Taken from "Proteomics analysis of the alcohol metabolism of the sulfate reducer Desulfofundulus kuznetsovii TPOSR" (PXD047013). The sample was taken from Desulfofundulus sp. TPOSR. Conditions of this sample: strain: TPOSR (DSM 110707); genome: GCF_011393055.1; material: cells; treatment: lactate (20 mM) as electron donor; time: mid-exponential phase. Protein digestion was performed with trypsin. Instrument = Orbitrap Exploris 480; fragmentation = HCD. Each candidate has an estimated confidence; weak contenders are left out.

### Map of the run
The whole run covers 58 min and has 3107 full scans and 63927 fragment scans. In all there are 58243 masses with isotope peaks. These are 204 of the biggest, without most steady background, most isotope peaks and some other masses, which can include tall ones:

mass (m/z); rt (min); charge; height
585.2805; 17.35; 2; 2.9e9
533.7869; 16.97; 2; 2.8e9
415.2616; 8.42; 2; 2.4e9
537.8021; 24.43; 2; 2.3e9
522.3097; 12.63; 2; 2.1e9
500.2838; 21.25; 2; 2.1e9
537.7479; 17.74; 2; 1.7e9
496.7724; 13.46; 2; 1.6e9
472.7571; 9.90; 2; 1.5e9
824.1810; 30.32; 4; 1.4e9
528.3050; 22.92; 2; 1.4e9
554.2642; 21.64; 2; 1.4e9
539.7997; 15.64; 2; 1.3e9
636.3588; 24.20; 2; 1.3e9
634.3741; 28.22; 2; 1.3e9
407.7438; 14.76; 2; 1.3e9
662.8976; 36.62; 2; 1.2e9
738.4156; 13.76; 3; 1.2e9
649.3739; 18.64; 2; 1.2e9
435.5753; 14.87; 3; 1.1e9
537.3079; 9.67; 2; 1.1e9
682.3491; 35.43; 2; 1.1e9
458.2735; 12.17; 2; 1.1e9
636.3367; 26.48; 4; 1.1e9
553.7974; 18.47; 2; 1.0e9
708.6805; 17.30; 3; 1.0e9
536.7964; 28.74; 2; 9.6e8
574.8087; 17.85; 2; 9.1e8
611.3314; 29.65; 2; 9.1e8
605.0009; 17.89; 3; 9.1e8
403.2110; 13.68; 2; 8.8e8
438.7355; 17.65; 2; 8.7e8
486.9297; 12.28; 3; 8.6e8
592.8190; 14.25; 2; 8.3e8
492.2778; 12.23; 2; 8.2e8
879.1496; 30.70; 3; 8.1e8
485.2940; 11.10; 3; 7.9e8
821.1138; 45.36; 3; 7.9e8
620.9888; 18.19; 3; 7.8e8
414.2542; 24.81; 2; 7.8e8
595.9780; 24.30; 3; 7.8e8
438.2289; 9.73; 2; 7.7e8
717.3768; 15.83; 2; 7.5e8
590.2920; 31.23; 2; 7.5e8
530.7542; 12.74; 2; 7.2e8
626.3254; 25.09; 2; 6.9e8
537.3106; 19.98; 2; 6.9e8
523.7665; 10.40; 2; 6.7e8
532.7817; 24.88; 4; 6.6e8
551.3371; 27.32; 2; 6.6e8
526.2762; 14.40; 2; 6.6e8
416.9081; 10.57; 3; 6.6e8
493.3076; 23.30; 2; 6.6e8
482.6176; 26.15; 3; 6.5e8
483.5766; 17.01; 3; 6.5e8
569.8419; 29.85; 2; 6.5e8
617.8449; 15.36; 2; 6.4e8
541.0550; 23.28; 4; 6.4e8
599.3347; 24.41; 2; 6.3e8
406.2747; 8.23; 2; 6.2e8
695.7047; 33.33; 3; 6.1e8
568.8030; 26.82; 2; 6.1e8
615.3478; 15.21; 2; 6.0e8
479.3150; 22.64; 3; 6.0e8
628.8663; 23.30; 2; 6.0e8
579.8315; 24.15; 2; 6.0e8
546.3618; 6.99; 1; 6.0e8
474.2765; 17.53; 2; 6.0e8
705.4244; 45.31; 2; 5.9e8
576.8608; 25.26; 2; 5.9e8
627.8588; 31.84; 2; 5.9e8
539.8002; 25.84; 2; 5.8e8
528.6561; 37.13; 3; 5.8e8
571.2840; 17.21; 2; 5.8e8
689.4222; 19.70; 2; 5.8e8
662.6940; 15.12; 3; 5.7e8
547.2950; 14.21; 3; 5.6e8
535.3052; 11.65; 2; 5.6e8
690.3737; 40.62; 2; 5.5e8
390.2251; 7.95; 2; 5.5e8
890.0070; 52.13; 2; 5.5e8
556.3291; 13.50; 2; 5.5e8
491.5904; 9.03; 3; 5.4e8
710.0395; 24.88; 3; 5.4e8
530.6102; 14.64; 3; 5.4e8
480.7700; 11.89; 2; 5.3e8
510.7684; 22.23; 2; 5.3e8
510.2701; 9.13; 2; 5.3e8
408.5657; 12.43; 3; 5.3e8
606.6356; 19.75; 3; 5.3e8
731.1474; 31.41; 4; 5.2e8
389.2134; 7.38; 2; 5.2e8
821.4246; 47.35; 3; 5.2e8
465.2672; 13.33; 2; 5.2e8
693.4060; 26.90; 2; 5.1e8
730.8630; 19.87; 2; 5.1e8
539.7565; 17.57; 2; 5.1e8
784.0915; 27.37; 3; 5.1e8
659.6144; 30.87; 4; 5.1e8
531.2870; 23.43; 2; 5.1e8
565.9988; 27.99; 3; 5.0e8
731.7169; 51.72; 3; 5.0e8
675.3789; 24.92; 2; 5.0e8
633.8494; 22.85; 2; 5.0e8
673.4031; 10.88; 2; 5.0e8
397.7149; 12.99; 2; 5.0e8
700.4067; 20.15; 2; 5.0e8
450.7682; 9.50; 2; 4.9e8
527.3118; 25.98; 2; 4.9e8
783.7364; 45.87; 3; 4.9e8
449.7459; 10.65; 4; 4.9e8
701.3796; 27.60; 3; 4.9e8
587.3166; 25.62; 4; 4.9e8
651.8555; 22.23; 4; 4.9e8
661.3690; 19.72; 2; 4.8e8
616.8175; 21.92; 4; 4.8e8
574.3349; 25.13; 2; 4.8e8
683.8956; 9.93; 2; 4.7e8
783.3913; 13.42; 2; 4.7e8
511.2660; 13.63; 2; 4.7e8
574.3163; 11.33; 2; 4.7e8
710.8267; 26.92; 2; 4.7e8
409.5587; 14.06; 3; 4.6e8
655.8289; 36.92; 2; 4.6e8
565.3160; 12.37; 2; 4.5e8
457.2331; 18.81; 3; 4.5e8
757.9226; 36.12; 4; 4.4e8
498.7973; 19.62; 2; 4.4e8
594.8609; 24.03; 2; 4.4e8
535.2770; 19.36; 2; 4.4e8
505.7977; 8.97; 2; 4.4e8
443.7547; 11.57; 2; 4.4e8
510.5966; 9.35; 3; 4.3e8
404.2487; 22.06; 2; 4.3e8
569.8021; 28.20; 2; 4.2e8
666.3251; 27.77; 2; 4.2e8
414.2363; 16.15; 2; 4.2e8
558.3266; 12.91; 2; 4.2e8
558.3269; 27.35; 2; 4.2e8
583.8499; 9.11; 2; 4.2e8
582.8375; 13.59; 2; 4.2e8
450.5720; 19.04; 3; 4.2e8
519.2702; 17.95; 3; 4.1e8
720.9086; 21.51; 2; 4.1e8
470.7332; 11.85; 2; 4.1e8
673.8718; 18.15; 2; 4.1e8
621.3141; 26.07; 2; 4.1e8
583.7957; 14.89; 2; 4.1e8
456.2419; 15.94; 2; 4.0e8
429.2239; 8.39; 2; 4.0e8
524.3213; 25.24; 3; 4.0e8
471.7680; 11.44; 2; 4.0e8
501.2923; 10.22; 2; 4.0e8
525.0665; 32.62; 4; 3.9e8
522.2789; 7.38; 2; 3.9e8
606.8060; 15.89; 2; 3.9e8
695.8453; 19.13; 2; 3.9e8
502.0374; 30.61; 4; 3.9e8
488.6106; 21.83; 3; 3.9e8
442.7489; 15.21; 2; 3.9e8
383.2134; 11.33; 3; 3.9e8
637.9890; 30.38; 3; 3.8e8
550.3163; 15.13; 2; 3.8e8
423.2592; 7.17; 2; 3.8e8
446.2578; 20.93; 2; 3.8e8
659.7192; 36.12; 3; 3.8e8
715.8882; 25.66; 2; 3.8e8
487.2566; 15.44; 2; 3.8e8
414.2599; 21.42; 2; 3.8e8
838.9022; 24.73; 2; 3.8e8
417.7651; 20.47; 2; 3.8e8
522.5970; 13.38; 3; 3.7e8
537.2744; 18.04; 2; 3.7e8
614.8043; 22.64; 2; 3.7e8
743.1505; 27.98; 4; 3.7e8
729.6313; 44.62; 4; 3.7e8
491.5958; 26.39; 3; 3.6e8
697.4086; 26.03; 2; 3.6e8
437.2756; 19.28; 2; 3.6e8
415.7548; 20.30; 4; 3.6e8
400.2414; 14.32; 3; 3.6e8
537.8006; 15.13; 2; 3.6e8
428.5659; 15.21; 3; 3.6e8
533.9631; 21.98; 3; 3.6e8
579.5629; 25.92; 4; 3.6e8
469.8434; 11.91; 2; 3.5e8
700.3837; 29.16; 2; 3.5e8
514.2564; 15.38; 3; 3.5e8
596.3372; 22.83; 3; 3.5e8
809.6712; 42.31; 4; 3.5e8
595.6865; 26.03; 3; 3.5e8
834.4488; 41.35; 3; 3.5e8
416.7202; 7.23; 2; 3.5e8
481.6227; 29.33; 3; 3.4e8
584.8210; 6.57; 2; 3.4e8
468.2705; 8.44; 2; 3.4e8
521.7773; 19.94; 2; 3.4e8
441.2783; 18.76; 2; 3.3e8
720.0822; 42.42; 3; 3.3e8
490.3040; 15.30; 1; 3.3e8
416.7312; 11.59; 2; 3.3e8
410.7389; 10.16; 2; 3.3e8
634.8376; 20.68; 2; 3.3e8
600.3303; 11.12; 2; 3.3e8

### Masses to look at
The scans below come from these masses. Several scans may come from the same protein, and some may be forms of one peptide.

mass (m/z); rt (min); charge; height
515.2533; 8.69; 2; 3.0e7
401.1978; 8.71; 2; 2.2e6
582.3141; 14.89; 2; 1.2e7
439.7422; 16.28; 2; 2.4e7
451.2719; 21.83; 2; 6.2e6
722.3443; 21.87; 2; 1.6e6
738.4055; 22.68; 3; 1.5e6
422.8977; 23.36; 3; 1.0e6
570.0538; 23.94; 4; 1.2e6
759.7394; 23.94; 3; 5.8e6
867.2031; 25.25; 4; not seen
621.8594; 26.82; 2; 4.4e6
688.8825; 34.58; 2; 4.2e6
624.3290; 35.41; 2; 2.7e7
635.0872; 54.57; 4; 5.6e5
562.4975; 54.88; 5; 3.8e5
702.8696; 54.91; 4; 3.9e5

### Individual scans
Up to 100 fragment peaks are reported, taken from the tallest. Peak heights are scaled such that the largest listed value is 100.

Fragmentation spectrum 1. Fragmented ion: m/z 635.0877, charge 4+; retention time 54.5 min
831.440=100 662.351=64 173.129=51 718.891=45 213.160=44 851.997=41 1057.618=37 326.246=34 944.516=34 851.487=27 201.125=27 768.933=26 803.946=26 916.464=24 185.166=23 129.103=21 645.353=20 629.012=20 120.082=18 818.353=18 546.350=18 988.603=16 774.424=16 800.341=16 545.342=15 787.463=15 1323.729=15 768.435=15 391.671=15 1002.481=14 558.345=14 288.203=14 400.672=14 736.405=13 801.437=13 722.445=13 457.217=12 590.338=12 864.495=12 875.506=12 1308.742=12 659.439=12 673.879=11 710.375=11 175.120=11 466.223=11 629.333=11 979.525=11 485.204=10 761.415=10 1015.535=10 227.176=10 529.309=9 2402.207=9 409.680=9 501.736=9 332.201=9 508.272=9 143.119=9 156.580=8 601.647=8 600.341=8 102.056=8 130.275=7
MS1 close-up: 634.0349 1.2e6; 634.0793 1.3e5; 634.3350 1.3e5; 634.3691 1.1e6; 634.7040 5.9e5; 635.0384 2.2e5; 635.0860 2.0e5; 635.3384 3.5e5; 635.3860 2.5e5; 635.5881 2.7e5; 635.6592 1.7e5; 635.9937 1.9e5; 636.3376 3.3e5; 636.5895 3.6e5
Peptide: HAE[Methyl]FM[Oxidation]ATLAVIGSSLDKFATEIR [less likely]
Labelled peaks: y1 +R at 175.120 | y2 +I at 288.203 | y6 at 736.405 | y7 +K at 864.495 | y8 +D at 979.525 | y12^2+ at 662.351 | y13^2+ +I at 718.891 | y14^2+ +V at 768.435 | y15^2+ +A at 803.946 | b7 at 818.353 | b7^2+ at 409.680 | b8^2+ +L at 466.223 | b9 +A at 1002.481 | b9^2+ at 501.736 | y13-NH3^2+ at 710.375 | y16-H2O^2+ at 851.487 | b7-H2O at 800.341 | b7-H2O^2+ at 400.672 | b8-H2O^2+ at 457.217 | imm. E at 102.056 | imm. F at 120.082 | y14^2+ M+1 at 768.933

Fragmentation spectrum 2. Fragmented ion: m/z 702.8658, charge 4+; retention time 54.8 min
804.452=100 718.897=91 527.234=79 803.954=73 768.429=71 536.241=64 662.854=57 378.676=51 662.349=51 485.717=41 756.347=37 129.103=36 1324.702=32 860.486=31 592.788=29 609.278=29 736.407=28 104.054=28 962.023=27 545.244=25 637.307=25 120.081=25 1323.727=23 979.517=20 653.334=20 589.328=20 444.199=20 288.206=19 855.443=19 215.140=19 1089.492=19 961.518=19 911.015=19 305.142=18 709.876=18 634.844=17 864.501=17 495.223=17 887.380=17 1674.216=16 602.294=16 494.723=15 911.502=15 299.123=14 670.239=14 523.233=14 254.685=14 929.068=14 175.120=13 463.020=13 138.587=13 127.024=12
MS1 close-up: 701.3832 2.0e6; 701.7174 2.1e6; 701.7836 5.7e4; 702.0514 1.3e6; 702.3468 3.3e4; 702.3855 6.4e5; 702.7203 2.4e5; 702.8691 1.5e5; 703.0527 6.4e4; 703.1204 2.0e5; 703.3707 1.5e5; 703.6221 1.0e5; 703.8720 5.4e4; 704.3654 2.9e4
Peptide: unidentified

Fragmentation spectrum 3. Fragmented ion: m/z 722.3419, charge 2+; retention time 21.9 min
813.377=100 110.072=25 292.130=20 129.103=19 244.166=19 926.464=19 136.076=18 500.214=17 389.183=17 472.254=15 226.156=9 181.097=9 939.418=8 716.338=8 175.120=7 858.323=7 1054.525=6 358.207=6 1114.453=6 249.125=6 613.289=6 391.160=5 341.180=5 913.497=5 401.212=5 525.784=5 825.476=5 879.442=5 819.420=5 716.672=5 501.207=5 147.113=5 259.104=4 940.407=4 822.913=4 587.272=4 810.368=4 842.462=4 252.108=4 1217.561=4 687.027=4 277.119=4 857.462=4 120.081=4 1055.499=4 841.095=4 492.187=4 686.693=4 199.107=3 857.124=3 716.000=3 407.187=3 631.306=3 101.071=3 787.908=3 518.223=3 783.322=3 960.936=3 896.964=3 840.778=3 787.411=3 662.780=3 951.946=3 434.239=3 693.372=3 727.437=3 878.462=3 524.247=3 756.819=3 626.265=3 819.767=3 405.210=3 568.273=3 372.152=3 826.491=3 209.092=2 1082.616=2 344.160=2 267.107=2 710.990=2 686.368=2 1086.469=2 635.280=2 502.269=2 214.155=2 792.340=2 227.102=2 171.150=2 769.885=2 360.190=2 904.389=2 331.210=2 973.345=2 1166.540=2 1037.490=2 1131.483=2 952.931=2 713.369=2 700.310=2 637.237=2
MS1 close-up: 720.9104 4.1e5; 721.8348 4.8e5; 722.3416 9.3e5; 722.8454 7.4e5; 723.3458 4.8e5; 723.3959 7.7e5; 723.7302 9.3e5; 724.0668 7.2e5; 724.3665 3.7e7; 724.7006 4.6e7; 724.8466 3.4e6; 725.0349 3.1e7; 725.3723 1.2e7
Peptide: EPYQLPEDAPER [almost certain]
Labelled peaks: y1 +R at 175.120 | y3 +PE at 401.212 | y4 +A at 472.254 | y5 +D at 587.272 | y7 +PE at 813.377 | y7^2+ at 407.187 | y8 +L at 926.464 | y9 +Q at 1054.525 | y10 +Y at 1217.561 | b2 +EP at 227.102 | b4 +YQ at 518.223 | b5 +L at 631.306 | y9-NH3 at 1037.490 | b2-H2O at 209.092 | b3-H2O at 372.152 | b4-H2O at 500.214 | b4-NH3 at 501.207 | b5-H2O at 613.289 | a2 at 199.107 | int PYQ at 389.183 | int YQL at 405.210 | imm. Q at 101.071 | imm. Y at 136.076

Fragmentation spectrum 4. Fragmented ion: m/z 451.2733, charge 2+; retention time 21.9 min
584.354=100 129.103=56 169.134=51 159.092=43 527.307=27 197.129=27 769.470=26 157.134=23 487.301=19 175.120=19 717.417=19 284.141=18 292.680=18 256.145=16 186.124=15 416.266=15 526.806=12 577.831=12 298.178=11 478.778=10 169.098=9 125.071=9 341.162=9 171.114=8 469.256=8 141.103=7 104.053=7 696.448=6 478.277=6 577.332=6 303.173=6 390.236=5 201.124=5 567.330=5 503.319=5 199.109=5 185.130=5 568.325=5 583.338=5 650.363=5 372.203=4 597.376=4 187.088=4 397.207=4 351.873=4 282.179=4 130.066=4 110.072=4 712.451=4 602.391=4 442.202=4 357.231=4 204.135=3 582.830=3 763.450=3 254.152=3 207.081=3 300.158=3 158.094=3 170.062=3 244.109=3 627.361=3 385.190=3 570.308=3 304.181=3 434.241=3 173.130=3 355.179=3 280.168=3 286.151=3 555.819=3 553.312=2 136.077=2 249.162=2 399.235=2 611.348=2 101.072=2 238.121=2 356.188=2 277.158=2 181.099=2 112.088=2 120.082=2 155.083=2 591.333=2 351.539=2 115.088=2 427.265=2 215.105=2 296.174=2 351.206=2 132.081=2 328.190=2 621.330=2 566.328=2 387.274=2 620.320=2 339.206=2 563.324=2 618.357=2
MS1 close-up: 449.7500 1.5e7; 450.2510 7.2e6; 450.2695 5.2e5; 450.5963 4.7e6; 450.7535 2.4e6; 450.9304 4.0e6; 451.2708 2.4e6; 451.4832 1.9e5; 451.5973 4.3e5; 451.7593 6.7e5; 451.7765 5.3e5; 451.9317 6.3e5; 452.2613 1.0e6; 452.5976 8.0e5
Peptide: AIDVISVGK [highly likely]
Labelled peaks: y2 +GK at 204.135 | y4 +SV at 390.236 | y5 +I at 503.319 | y6 +V at 602.391 | y7 +D at 717.417 | b2 +AI at 185.130 | b3 +D at 300.158 | y1-H2O at 129.103 | y2-H2O at 186.124 | a2 at 157.134

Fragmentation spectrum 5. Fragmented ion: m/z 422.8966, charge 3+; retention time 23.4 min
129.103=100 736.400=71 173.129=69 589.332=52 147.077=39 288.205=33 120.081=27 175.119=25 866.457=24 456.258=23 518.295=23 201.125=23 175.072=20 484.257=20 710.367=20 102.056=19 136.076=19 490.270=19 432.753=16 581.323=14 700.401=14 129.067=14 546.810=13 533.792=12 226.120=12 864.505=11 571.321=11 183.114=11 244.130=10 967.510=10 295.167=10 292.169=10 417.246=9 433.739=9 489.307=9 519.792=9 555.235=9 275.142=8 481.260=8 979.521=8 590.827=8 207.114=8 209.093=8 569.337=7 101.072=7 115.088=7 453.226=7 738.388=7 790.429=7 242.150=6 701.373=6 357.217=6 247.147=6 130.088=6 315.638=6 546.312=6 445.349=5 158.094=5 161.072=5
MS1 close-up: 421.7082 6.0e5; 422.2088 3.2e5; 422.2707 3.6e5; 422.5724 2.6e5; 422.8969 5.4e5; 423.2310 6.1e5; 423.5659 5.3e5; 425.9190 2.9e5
Peptide: SSLDKFATEIR [almost certain]
Labelled peaks: y1 +R at 175.119 | y2 +I at 288.205 | y3 +E at 417.246 | y4 +T at 518.295 | y5 +A at 589.332 | y5^2+ at 295.167 | y6 +F at 736.400 | y7 +K at 864.505 | y7^2+ at 432.753 | y8 +D at 979.521 | y8^2+ at 490.270 | y9^2+ +L at 546.810 | b2 +SS at 175.072 | y1-NH3 at 158.094 | y5-H2O at 571.321 | y8-H2O^2+ at 481.260 | y10-H2O^2+ at 581.323 | a2 at 147.077 | int SL-CO at 173.129 | int SL-H2O at 183.114 | int SL at 201.125 | int DK at 244.130 | int LDK at 357.217 | imm. E at 102.056 | imm. F at 120.081

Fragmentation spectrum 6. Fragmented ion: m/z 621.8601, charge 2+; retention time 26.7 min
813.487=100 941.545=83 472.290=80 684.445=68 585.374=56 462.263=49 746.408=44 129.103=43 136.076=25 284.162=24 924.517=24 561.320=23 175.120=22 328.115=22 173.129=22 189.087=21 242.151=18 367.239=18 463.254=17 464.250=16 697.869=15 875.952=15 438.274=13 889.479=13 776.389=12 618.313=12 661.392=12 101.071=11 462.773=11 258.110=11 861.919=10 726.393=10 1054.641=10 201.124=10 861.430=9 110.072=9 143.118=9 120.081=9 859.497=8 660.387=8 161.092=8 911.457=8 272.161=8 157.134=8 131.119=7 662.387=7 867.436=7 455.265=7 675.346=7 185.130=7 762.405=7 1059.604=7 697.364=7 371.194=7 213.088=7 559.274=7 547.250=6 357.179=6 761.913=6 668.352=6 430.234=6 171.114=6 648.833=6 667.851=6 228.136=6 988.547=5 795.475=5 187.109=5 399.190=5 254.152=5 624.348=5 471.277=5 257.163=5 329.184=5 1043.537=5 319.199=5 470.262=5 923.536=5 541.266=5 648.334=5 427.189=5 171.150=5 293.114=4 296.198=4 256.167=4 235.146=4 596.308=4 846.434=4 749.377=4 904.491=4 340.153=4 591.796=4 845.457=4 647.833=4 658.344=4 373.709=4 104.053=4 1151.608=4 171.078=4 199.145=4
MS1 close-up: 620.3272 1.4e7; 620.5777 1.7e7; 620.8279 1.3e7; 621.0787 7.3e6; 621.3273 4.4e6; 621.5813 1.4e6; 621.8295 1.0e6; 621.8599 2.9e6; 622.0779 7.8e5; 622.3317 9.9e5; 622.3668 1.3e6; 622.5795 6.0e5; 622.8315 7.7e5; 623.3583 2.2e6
Peptide: TSIQEVLPVTR [almost certain]
Labelled peaks: y1 +R at 175.120 | y4 +PVT at 472.290 | y5 +L at 585.374 | y6 +V at 684.445 | y7 +E at 813.487 | y8 +Q at 941.545 | y8^2+ at 471.277 | b2 +TS at 189.087 | b4 +IQ at 430.234 | b5 +E at 559.274 | b6 +V at 658.344 | y4-NH3 at 455.265 | y7-H2O at 795.475 | y8-H2O at 923.536 | y8-NH3 at 924.517 | b2-H2O at 171.078 | b3-H2O at 284.162 | b5-H2O at 541.266 | a2 at 161.092 | int SI-CO at 173.129 | int SI at 201.124 | int IQ at 242.151 | int QE at 258.110 | int SIQ at 329.184 | int QEV at 357.179 | int IQE at 371.194 | int IQEV at 470.262 | imm. Q at 101.071

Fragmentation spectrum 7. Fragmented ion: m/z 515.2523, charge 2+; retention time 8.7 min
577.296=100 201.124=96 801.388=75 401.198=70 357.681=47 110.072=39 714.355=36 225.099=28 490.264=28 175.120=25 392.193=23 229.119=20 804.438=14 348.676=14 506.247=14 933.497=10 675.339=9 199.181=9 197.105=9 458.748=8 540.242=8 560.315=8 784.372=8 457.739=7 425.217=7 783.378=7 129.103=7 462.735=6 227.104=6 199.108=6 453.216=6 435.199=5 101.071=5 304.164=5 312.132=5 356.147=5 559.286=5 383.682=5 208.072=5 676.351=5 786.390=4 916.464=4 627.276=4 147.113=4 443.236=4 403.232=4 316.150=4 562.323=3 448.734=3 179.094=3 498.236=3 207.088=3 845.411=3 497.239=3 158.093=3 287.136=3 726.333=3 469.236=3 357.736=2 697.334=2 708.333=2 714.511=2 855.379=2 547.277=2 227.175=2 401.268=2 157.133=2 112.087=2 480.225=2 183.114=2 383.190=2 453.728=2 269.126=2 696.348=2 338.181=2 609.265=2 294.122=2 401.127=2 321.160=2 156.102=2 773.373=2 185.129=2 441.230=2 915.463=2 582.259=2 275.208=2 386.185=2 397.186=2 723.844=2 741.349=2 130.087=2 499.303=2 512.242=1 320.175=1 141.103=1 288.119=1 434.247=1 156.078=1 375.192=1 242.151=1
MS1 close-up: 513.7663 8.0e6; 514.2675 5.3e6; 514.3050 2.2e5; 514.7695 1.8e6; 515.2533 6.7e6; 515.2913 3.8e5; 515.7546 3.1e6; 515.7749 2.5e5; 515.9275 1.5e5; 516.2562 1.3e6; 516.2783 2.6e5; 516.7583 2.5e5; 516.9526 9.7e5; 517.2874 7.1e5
Peptide: DISHSSVER [almost certain]
Labelled peaks: y1 +R at 175.120 | y2 +E at 304.164 | y3 +V at 403.232 | y4 +S at 490.264 | y5 +S at 577.296 | y6 +H at 714.355 | y6^2+ at 357.681 | y7 +S at 801.388 | y7^2+ at 401.198 | y8^2+ +I at 457.739 | b2 +DI at 229.119 | b3 +S at 316.150 | b5 +HS at 540.242 | b6 +S at 627.276 | b8 +VE at 855.379 | y1-NH3 at 158.093 | y2-NH3 at 287.136 | y5-H2O at 559.286 | y6-H2O at 696.348 | y6-NH3 at 697.334 | y6-H2O^2+ at 348.676 | y7-H2O at 783.378 | y7-H2O^2+ at 392.193 | y8-H2O^2+ at 448.734 | b4-H2O at 435.199 | b6-H2O at 609.265 | b7-H2O at 708.333 | a2 at 201.124 | p-H2O^2+ at 506.247 | int SH-CO at 197.105 | int SH-H2O at 207.088 | int SH at 225.099 | int SHS-H2O at 294.122 | int SHS at 312.132 | int ISH-H2O at 320.175 | int ISH at 338.181 | int ISHS at 425.217 | imm. H at 110.072 | imm. R-NH3 at 112.087

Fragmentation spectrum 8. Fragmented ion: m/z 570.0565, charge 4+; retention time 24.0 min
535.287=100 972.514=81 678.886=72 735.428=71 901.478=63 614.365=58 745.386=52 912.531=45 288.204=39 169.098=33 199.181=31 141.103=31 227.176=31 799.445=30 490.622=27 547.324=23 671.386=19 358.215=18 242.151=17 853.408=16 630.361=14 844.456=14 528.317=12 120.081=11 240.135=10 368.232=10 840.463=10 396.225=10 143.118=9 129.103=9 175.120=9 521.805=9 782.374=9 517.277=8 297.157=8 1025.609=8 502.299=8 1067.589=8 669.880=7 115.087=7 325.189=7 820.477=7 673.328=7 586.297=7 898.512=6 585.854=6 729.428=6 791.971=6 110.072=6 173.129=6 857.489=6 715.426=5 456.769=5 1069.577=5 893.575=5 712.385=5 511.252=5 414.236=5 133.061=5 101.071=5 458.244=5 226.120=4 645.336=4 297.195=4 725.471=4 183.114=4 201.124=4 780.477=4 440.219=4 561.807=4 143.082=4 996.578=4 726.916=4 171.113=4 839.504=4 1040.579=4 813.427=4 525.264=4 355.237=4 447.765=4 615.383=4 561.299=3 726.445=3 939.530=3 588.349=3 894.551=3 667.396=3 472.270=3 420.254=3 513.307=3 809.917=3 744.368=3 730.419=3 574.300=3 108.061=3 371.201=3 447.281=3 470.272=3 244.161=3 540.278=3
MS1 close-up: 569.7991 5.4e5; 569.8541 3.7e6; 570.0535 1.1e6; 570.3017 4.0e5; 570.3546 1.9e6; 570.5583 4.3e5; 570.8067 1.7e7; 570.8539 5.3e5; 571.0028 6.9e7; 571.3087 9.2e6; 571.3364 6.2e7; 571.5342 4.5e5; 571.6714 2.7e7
Peptide: AATTGHLVLSSLHTNDAAGALTR [about even]
Labelled peaks: y1 +R at 175.120 | y6 at 588.349 | y21^3+ at 712.385 | b2 +AA at 143.082 | b16^2+ at 809.917 | b16^3+ at 540.278 | b3-H2O at 226.120 | a2 at 115.087 | imm. H at 110.072

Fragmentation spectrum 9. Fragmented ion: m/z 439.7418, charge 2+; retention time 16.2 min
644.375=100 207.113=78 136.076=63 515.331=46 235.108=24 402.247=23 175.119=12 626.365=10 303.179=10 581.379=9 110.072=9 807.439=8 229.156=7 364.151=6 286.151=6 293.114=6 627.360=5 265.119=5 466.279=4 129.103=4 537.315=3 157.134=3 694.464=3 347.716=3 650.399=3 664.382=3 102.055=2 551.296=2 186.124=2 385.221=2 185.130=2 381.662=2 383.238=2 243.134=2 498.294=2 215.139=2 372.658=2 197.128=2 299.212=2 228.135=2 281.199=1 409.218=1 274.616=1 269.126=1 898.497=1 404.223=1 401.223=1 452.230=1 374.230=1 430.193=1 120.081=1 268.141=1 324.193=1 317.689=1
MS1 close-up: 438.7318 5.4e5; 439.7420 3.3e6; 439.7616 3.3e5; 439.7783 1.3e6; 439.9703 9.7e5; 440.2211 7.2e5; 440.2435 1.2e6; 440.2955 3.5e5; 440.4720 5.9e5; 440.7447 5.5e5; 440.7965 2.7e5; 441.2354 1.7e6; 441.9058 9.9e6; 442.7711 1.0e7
Peptide: AYELVQR [almost certain]
Labelled peaks: y1 +R at 175.119 | y2 +Q at 303.179 | y3 +V at 402.247 | y4 +L at 515.331 | y5 +E at 644.375 | y6 +Y at 807.439 | y6^2+ at 404.223 | b2 +AY at 235.108 | b3 +E at 364.151 | y2-NH3 at 286.151 | y3-NH3 at 385.221 | y5-H2O at 626.365 | a2 at 207.113 | int EL-CO at 215.139 | int VQ at 228.135 | int EL at 243.134 | int YE-CO at 265.119 | int YE at 293.114 | imm. E at 102.055 | imm. Y at 136.076
Likely co-fragmented peptide: HGEDHSVPPHLVNYR, charge 4, m/z 439.97; its peaks: y3 at 452.230 | y4 at 551.296 | y5 at 664.382 | y7 at 898.497

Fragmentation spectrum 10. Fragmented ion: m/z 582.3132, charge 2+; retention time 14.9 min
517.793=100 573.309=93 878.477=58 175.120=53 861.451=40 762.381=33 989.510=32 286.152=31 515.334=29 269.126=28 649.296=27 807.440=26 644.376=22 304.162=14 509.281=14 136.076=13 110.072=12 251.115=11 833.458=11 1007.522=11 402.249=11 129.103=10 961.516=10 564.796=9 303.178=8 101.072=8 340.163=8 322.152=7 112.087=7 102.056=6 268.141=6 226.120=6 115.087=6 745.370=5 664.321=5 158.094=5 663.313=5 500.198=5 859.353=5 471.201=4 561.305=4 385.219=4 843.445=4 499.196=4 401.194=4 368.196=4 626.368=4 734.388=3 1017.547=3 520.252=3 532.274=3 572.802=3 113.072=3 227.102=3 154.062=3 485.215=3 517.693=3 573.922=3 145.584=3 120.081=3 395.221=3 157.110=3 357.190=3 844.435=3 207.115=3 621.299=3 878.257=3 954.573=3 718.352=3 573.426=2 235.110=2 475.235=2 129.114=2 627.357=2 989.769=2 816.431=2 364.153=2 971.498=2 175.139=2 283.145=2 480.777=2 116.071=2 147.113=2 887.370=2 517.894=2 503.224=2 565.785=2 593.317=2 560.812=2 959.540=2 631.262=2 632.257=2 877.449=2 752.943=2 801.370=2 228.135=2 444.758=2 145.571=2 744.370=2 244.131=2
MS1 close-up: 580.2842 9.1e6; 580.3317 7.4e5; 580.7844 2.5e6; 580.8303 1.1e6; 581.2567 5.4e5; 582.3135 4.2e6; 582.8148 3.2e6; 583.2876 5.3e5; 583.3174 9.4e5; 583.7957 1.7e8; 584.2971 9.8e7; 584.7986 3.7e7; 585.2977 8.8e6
Against scan 9, this peptide measures about 285.14 Da heavier. Shared peaks include scan 9's y1, y2, y3, y4, y5 and y6. Shifted by that mass: scan 9's b2 to 520.252 (b4 here), b3 to 649.296 (b5 here).
Peptide: ERAYELVQR [almost certain]
Labelled peaks: y1 +R at 175.120 | y2 +Q at 303.178 | y3 +V at 402.249 | y4 +L at 515.334 | y5 +E at 644.376 | y6 +Y at 807.440 | y7 +A at 878.477 | y8^2+ +R at 517.793 | b2 +ER at 286.152 | b3 +A at 357.190 | b4 +Y at 520.252 | b5 +E at 649.296 | b6 +L at 762.381 | b7 +V at 861.451 | b8 +Q at 989.510 | y1-H2O at 157.110 | y1-NH3 at 158.094 | y3-NH3 at 385.219 | y5-H2O at 626.368 | y6-H2O^2+ at 395.221 | y8-NH3 at 1017.547 | y8-NH3^2+ at 509.281 | b2-H2O at 268.141 | b2-NH3 at 269.126 | b3-NH3 at 340.163 | b4-NH3 at 503.224 | b6-H2O at 744.370 | b7-H2O at 843.445 | b8-H2O at 971.498 | a1 at 102.056 | a5 at 621.299 | a6 at 734.388 | a7 at 833.458 | a8 at 961.516 | p-H2O^2+ at 573.309 | int AY-CO at 207.115 | int VQ at 228.135 | int AY at 235.110 | int AYE at 364.153 | imm. Q at 101.072 | imm. R-NH3 at 112.087 | imm. R at 129.114 | imm. Y at 136.076

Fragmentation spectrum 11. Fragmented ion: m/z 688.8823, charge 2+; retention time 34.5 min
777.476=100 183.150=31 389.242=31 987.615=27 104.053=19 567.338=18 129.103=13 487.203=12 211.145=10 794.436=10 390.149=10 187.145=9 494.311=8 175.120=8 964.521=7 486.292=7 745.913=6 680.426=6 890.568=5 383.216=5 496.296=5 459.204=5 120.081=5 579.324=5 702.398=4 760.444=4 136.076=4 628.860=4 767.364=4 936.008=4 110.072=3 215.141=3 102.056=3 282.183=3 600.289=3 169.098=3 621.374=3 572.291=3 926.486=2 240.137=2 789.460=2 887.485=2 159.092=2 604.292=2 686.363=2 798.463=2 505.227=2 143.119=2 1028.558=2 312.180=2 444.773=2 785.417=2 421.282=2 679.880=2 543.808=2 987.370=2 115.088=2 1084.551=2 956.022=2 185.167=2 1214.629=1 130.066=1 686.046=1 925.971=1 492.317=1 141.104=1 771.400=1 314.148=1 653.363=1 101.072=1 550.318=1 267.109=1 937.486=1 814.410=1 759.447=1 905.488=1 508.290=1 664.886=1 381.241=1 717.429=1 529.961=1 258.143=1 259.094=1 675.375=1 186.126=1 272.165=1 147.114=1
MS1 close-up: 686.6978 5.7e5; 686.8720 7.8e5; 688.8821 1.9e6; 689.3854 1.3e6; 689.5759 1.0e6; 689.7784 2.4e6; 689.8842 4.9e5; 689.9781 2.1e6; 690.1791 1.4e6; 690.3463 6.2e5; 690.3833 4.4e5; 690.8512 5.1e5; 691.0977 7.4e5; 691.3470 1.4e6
Peptide: unassigned

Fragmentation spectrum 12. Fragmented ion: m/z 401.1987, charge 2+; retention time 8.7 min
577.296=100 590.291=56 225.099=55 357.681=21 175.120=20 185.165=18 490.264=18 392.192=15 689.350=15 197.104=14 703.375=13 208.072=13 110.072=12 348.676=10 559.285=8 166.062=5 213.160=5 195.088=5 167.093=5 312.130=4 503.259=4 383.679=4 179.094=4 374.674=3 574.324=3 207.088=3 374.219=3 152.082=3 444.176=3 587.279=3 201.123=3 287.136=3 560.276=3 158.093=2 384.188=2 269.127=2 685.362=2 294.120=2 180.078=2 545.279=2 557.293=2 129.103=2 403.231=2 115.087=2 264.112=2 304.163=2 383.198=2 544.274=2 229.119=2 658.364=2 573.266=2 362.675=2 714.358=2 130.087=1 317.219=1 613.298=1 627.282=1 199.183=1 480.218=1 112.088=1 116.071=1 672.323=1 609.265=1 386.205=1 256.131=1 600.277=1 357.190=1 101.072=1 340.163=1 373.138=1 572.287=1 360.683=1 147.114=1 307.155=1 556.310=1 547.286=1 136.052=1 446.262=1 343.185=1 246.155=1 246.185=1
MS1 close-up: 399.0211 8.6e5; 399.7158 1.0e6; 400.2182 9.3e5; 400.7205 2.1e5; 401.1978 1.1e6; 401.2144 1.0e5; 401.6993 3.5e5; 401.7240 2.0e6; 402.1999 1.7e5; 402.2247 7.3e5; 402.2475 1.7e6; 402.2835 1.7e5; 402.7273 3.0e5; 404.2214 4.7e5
Compared with scan 7, this peptide measures about 228.11 Da lighter. The two peak together, so the shorter may have broken off the longer in the ion source. Shared peaks include scan 7's y1, y2, y3, y4, y5, y6 and y6^2+. Moved by the same mass: scan 7's b5 to 312.130 (b3 here).
Peptide: SHSSVER [almost certain]
Labelled peaks: y1 +R at 175.120 | y2 +E at 304.163 | y3 +V at 403.231 | y4 +S at 490.264 | y5 +S at 577.296 | y6 +H at 714.358 | y6^2+ at 357.681 | b2 +SH at 225.099 | b3 +S at 312.130 | y1-NH3 at 158.093 | y2-NH3 at 287.136 | y3-NH3 at 386.205 | y5-H2O at 559.285 | y6-H2O^2+ at 348.676 | b2-H2O at 207.088 | b3-H2O at 294.120 | b5-H2O at 480.218 | b6-H2O at 609.265 | a2 at 197.104 | p-H2O^2+ at 392.192 | int VE-CO at 201.123 | int VE at 229.119 | imm. H at 110.072 | imm. R-NH3 at 112.088

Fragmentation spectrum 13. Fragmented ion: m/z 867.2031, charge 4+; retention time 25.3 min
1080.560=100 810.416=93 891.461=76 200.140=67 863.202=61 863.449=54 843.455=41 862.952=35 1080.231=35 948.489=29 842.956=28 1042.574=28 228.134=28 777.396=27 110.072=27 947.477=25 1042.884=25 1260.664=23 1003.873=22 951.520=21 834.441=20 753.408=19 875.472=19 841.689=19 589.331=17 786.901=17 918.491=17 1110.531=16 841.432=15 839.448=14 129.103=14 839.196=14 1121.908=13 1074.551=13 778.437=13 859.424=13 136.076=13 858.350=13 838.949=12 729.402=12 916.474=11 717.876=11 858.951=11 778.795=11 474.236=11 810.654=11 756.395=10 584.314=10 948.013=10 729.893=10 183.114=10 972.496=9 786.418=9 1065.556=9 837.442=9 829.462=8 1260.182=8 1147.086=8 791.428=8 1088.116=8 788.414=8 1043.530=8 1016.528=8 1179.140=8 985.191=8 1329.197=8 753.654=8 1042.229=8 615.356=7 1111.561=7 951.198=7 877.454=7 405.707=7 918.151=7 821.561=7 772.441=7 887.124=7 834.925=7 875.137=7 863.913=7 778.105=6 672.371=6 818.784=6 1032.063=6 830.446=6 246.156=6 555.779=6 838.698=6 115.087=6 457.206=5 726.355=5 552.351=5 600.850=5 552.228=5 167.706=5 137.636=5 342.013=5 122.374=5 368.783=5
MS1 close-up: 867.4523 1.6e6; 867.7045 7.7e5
Peptide: NLNDGTVEGIRHKHLPLFSVQYHPEASPGPR [more likely than not]
Labelled peaks: y6 at 584.314 | y8 +PE at 810.416 | y8^2+ at 405.707 | y9 +H at 947.477 | y9^2+ at 474.236 | y10 +Y at 1110.531 | y10^2+ at 555.779 | y18^2+ at 1016.528 | y19^2+ +K at 1080.560 | y23^3+ at 875.137 | y24^3+ +E at 918.151 | y27^3+ +GTV at 1003.873 | y29^3+ +ND at 1080.231 | y30^4+ +L at 838.698 | b2 +NL at 228.134 | b4 +ND at 457.206 | b13^2+ at 717.876 | b14^2+ +H at 786.418 | b15^2+ +L at 842.956 | b16^2+ +P at 891.461 | b17^2+ +L at 948.013 | b22^2+ at 1260.182 | b24^3+ +HP at 918.491 | b26^3+ +EA at 985.191 | b29^3+ +SPG at 1065.556 | b14-H2O^2+ at 777.396 | b15-NH3^2+ at 834.441 | a2 at 200.140 | p-NH3^4+ at 862.952 | int PLFSVQ at 672.371 | imm. H at 110.072 | imm. Y at 136.076 | y30^4+ M+1 at 838.949 | y30^4+ M+2 at 839.196 | y30^4+ M+3 at 839.448 | b15^2+ M+1 at 843.455 | p-NH3^4+ M+1 at 863.202 | p-NH3^4+ M+2 at 863.449 | y23^3+ M+1 at 875.472

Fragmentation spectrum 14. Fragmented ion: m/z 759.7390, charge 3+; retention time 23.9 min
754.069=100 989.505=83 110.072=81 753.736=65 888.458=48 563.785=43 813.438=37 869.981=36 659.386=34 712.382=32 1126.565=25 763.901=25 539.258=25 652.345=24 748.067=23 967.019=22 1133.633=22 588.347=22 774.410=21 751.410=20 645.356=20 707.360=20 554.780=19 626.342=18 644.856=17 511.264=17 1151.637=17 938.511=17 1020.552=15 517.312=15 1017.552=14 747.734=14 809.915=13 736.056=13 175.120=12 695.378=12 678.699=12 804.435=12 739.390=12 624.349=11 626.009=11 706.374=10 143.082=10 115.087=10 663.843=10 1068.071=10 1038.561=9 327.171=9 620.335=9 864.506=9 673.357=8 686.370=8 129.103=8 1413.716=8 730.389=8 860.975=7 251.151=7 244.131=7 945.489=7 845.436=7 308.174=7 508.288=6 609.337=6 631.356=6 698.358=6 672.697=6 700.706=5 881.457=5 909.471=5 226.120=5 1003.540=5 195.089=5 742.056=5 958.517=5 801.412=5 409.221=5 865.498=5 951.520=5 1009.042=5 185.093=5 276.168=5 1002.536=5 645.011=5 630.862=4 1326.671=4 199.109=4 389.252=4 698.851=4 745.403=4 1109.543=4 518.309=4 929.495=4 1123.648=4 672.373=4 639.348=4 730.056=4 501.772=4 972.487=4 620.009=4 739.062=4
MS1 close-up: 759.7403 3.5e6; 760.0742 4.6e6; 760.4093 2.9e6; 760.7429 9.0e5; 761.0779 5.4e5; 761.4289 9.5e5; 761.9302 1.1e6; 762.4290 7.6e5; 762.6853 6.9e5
Peptide: AATTGHLVLSSLHTNDAAGALTR [almost certain]
Labelled peaks: y1 +R at 175.120 | y2 +T at 276.168 | y3 +L at 389.252 | y5 +GA at 517.312 | y6 +A at 588.347 | y7 +A at 659.386 | y8 +D at 774.410 | y9 +N at 888.458 | y10 +T at 989.505 | y11 +H at 1126.565 | y11^2+ at 563.785 | y12^2+ +L at 620.335 | y13 +S at 1326.671 | y13^2+ at 663.843 | y14 +S at 1413.716 | y14^2+ at 707.360 | y15^2+ +L at 763.901 | y16^2+ +V at 813.438 | y17^2+ +L at 869.981 | y18^2+ +H at 938.511 | y19^2+ +G at 967.019 | y20^2+ +T at 1017.552 | y20^3+ at 678.699 | y21^2+ +T at 1068.071 | y21^3+ at 712.382 | y22^3+ +A at 736.056 | b2 +AA at 143.082 | b3 +T at 244.131 | b6 +TGH at 539.258 | b7 +L at 652.345 | b8 +V at 751.410 | b9 +L at 864.506 | b10 +S at 951.520 | b11 +S at 1038.561 | b12 +L at 1151.637 | b13^2+ +H at 644.856 | b14^2+ +T at 695.378 | b16^2+ +ND at 809.915 | b17^2+ +A at 845.436 | b19^2+ +AG at 909.471 | y10-NH3 at 972.487 | y11-NH3 at 1109.543 | y11-H2O^2+ at 554.780 | y14-H2O^2+ at 698.358 | y14-NH3^2+ at 698.851 | y16-H2O^2+ at 804.435 | y17-H2O^2+ at 860.975 | y18-H2O^2+ at 929.495 | y19-NH3^2+ at 958.517 | y20-NH3^2+ at 1009.042 | b3-H2O at 226.120 | b4-H2O at 327.171 | b11-H2O at 1020.552 | b12-H2O at 1133.633 | b14-H2O^2+ at 686.370 | b16-NH3^2+ at 801.412 | a2 at 115.087 | a6 at 511.264 | a7 at 624.349 | a12 at 1123.648 | p-H2O^3+ at 753.736 | p-NH3^3+ at 754.069 | int GH at 195.089 | int HL at 251.151 | int GHL at 308.174 | int TGHL at 409.221 | imm. H at 110.072 | b13^2+ M+1 at 645.356

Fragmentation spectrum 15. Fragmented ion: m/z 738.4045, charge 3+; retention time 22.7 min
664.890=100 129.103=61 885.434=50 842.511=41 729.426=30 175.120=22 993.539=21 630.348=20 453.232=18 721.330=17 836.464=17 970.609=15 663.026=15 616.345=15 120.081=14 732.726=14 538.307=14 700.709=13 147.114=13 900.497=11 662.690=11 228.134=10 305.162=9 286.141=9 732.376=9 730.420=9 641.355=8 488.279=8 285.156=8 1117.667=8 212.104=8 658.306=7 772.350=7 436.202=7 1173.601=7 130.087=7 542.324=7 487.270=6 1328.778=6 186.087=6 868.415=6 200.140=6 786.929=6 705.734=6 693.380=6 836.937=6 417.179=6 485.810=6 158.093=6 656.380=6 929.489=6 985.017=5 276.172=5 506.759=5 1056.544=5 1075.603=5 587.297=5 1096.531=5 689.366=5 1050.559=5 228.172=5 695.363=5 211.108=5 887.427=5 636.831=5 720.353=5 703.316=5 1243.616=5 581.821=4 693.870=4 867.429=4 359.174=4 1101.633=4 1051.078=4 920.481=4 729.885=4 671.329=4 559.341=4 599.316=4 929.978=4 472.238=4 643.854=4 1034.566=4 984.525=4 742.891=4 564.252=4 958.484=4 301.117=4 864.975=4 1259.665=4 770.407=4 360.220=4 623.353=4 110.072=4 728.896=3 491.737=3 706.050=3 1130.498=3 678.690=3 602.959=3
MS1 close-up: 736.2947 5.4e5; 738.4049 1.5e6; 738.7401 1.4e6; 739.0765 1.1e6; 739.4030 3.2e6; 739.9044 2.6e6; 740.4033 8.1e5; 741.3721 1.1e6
Peptide: no peptide assigned

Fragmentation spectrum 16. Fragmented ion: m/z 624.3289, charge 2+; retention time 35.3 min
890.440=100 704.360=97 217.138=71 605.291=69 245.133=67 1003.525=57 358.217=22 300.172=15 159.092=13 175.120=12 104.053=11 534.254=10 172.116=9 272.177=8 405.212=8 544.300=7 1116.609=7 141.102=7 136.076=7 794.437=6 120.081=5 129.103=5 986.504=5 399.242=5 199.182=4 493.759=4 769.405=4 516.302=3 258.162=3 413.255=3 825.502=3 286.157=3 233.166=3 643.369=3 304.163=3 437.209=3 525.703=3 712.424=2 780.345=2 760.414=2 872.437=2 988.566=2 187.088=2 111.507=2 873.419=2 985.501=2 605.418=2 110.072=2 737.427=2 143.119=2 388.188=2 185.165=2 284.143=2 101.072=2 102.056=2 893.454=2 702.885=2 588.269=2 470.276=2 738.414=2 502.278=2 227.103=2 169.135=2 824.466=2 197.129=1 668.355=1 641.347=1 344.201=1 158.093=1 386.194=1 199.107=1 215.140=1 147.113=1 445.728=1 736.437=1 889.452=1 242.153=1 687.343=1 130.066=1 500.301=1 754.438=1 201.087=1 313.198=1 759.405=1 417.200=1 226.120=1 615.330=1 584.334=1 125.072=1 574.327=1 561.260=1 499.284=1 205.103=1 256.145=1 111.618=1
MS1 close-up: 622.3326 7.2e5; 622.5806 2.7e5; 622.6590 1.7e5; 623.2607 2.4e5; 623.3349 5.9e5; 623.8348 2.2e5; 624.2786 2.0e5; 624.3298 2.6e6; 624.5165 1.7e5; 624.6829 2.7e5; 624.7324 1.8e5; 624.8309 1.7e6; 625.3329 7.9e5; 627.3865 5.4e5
Peptide: MLLWVAETER [almost certain]
Labelled peaks: y1 +R at 175.120 | y2 +E at 304.163 | y3 +T at 405.212 | y4 +E at 534.254 | y5 +A at 605.291 | y6 +V at 704.360 | y7 +W at 890.440 | y7^2+ at 445.728 | y8 +L at 1003.525 | y9 +L at 1116.609 | b2 +ML at 245.133 | b3 +L at 358.217 | b4 +W at 544.300 | b5 +V at 643.369 | y1-NH3 at 158.093 | y3-NH3 at 388.188 | y5-NH3 at 588.269 | y7-H2O at 872.437 | y7-NH3 at 873.419 | y7-NH3^2+ at 437.209 | y8-NH3 at 986.504 | a2 at 217.138 | a4 at 516.302 | int AE at 201.087 | int WV-CO at 258.162 | int LW-CO at 272.177 | int WV at 286.157 | int LW at 300.172 | int LWV at 399.242 | int LLW at 413.255 | int LWVA at 470.276 | imm. E at 102.056 | imm. M at 104.053 | imm. W at 159.092

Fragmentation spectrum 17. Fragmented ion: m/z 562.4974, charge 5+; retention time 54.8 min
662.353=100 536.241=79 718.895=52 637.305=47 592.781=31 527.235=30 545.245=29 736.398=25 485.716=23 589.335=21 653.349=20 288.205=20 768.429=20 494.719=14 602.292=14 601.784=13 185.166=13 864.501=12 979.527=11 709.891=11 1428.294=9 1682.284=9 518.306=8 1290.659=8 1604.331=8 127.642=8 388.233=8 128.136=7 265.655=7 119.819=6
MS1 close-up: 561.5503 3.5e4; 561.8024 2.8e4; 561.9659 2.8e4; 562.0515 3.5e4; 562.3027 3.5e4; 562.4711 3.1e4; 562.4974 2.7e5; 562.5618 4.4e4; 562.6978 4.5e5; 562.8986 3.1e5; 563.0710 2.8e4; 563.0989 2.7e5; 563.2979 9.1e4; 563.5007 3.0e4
Peptide: unassigned

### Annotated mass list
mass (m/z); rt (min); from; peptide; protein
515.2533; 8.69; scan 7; DISHSSVER; Adenylosuccinate lyase (A0A1M6IVM6)
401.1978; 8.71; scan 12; SHSSVER; Adenylosuccinate lyase (A0A1M6IVM6)
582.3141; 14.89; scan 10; ERAYELVQR; Adenylosuccinate lyase (A0A1M6IVM6)
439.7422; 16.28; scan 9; AYELVQR; Adenylosuccinate lyase (A0A1M6IVM6)
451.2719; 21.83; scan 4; AIDVISVGK; Adenylosuccinate lyase (A0A1M6IVM6)
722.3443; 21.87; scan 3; EPYQLPEDAPER; Type II secretion system protein GspE (A0A6N7IRM5)
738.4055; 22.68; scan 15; unlabelled; -
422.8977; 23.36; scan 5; SSLDKFATEIR; Adenylosuccinate lyase (A0A1M6IVM6)
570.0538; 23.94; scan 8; AATTGHLVLSSLHTNDAAGALTR (uncertain); Type II secretion system protein GspE (A0A6N7IRM5), if the peptide is right
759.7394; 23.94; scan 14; AATTGHLVLSSLHTNDAAGALTR; Type II secretion system protein GspE (A0A6N7IRM5)
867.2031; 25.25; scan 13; NLNDGTVEGIRHKHLPLFSVQYHPEASPGPR (uncertain); -
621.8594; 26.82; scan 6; TSIQEVLPVTR; Type II secretion system protein GspE (A0A6N7IRM5)
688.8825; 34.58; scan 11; unlabelled; -
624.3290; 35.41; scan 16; MLLWVAETER; Adenylosuccinate lyase (A0A1M6IVM6)
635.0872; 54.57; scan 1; HAE[Methyl]FM[Oxidation]ATLAVIGSSLDKFATEIR (only a guess); Adenylosuccinate lyase (A0A1M6IVM6), if the peptide is right
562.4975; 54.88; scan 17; unlabelled; -
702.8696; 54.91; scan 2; unlabelled; -

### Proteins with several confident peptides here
- Scans 3, 6 and 14: 3 peptides of Type II secretion system protein GspE (GFC01_07600, A0A6N7IRM5, Desulfofundulus thermobenzoicus). These scans cover residues 405-427, 460-471 and 502-512 of its 565 residues. Scan 8 may belong here too.
- Scans 4, 5, 7, 9, 10, 12 and 16: 7 peptides of Adenylosuccinate lyase (SAMN02745219_02436, A0A1M6IVM6, Desulfofundulus thermosubterraneus). These scans cover residues 154-163, 171-179, 231-241, 302-310 and 369-377 of its 430 residues. Scan 1 may belong here too.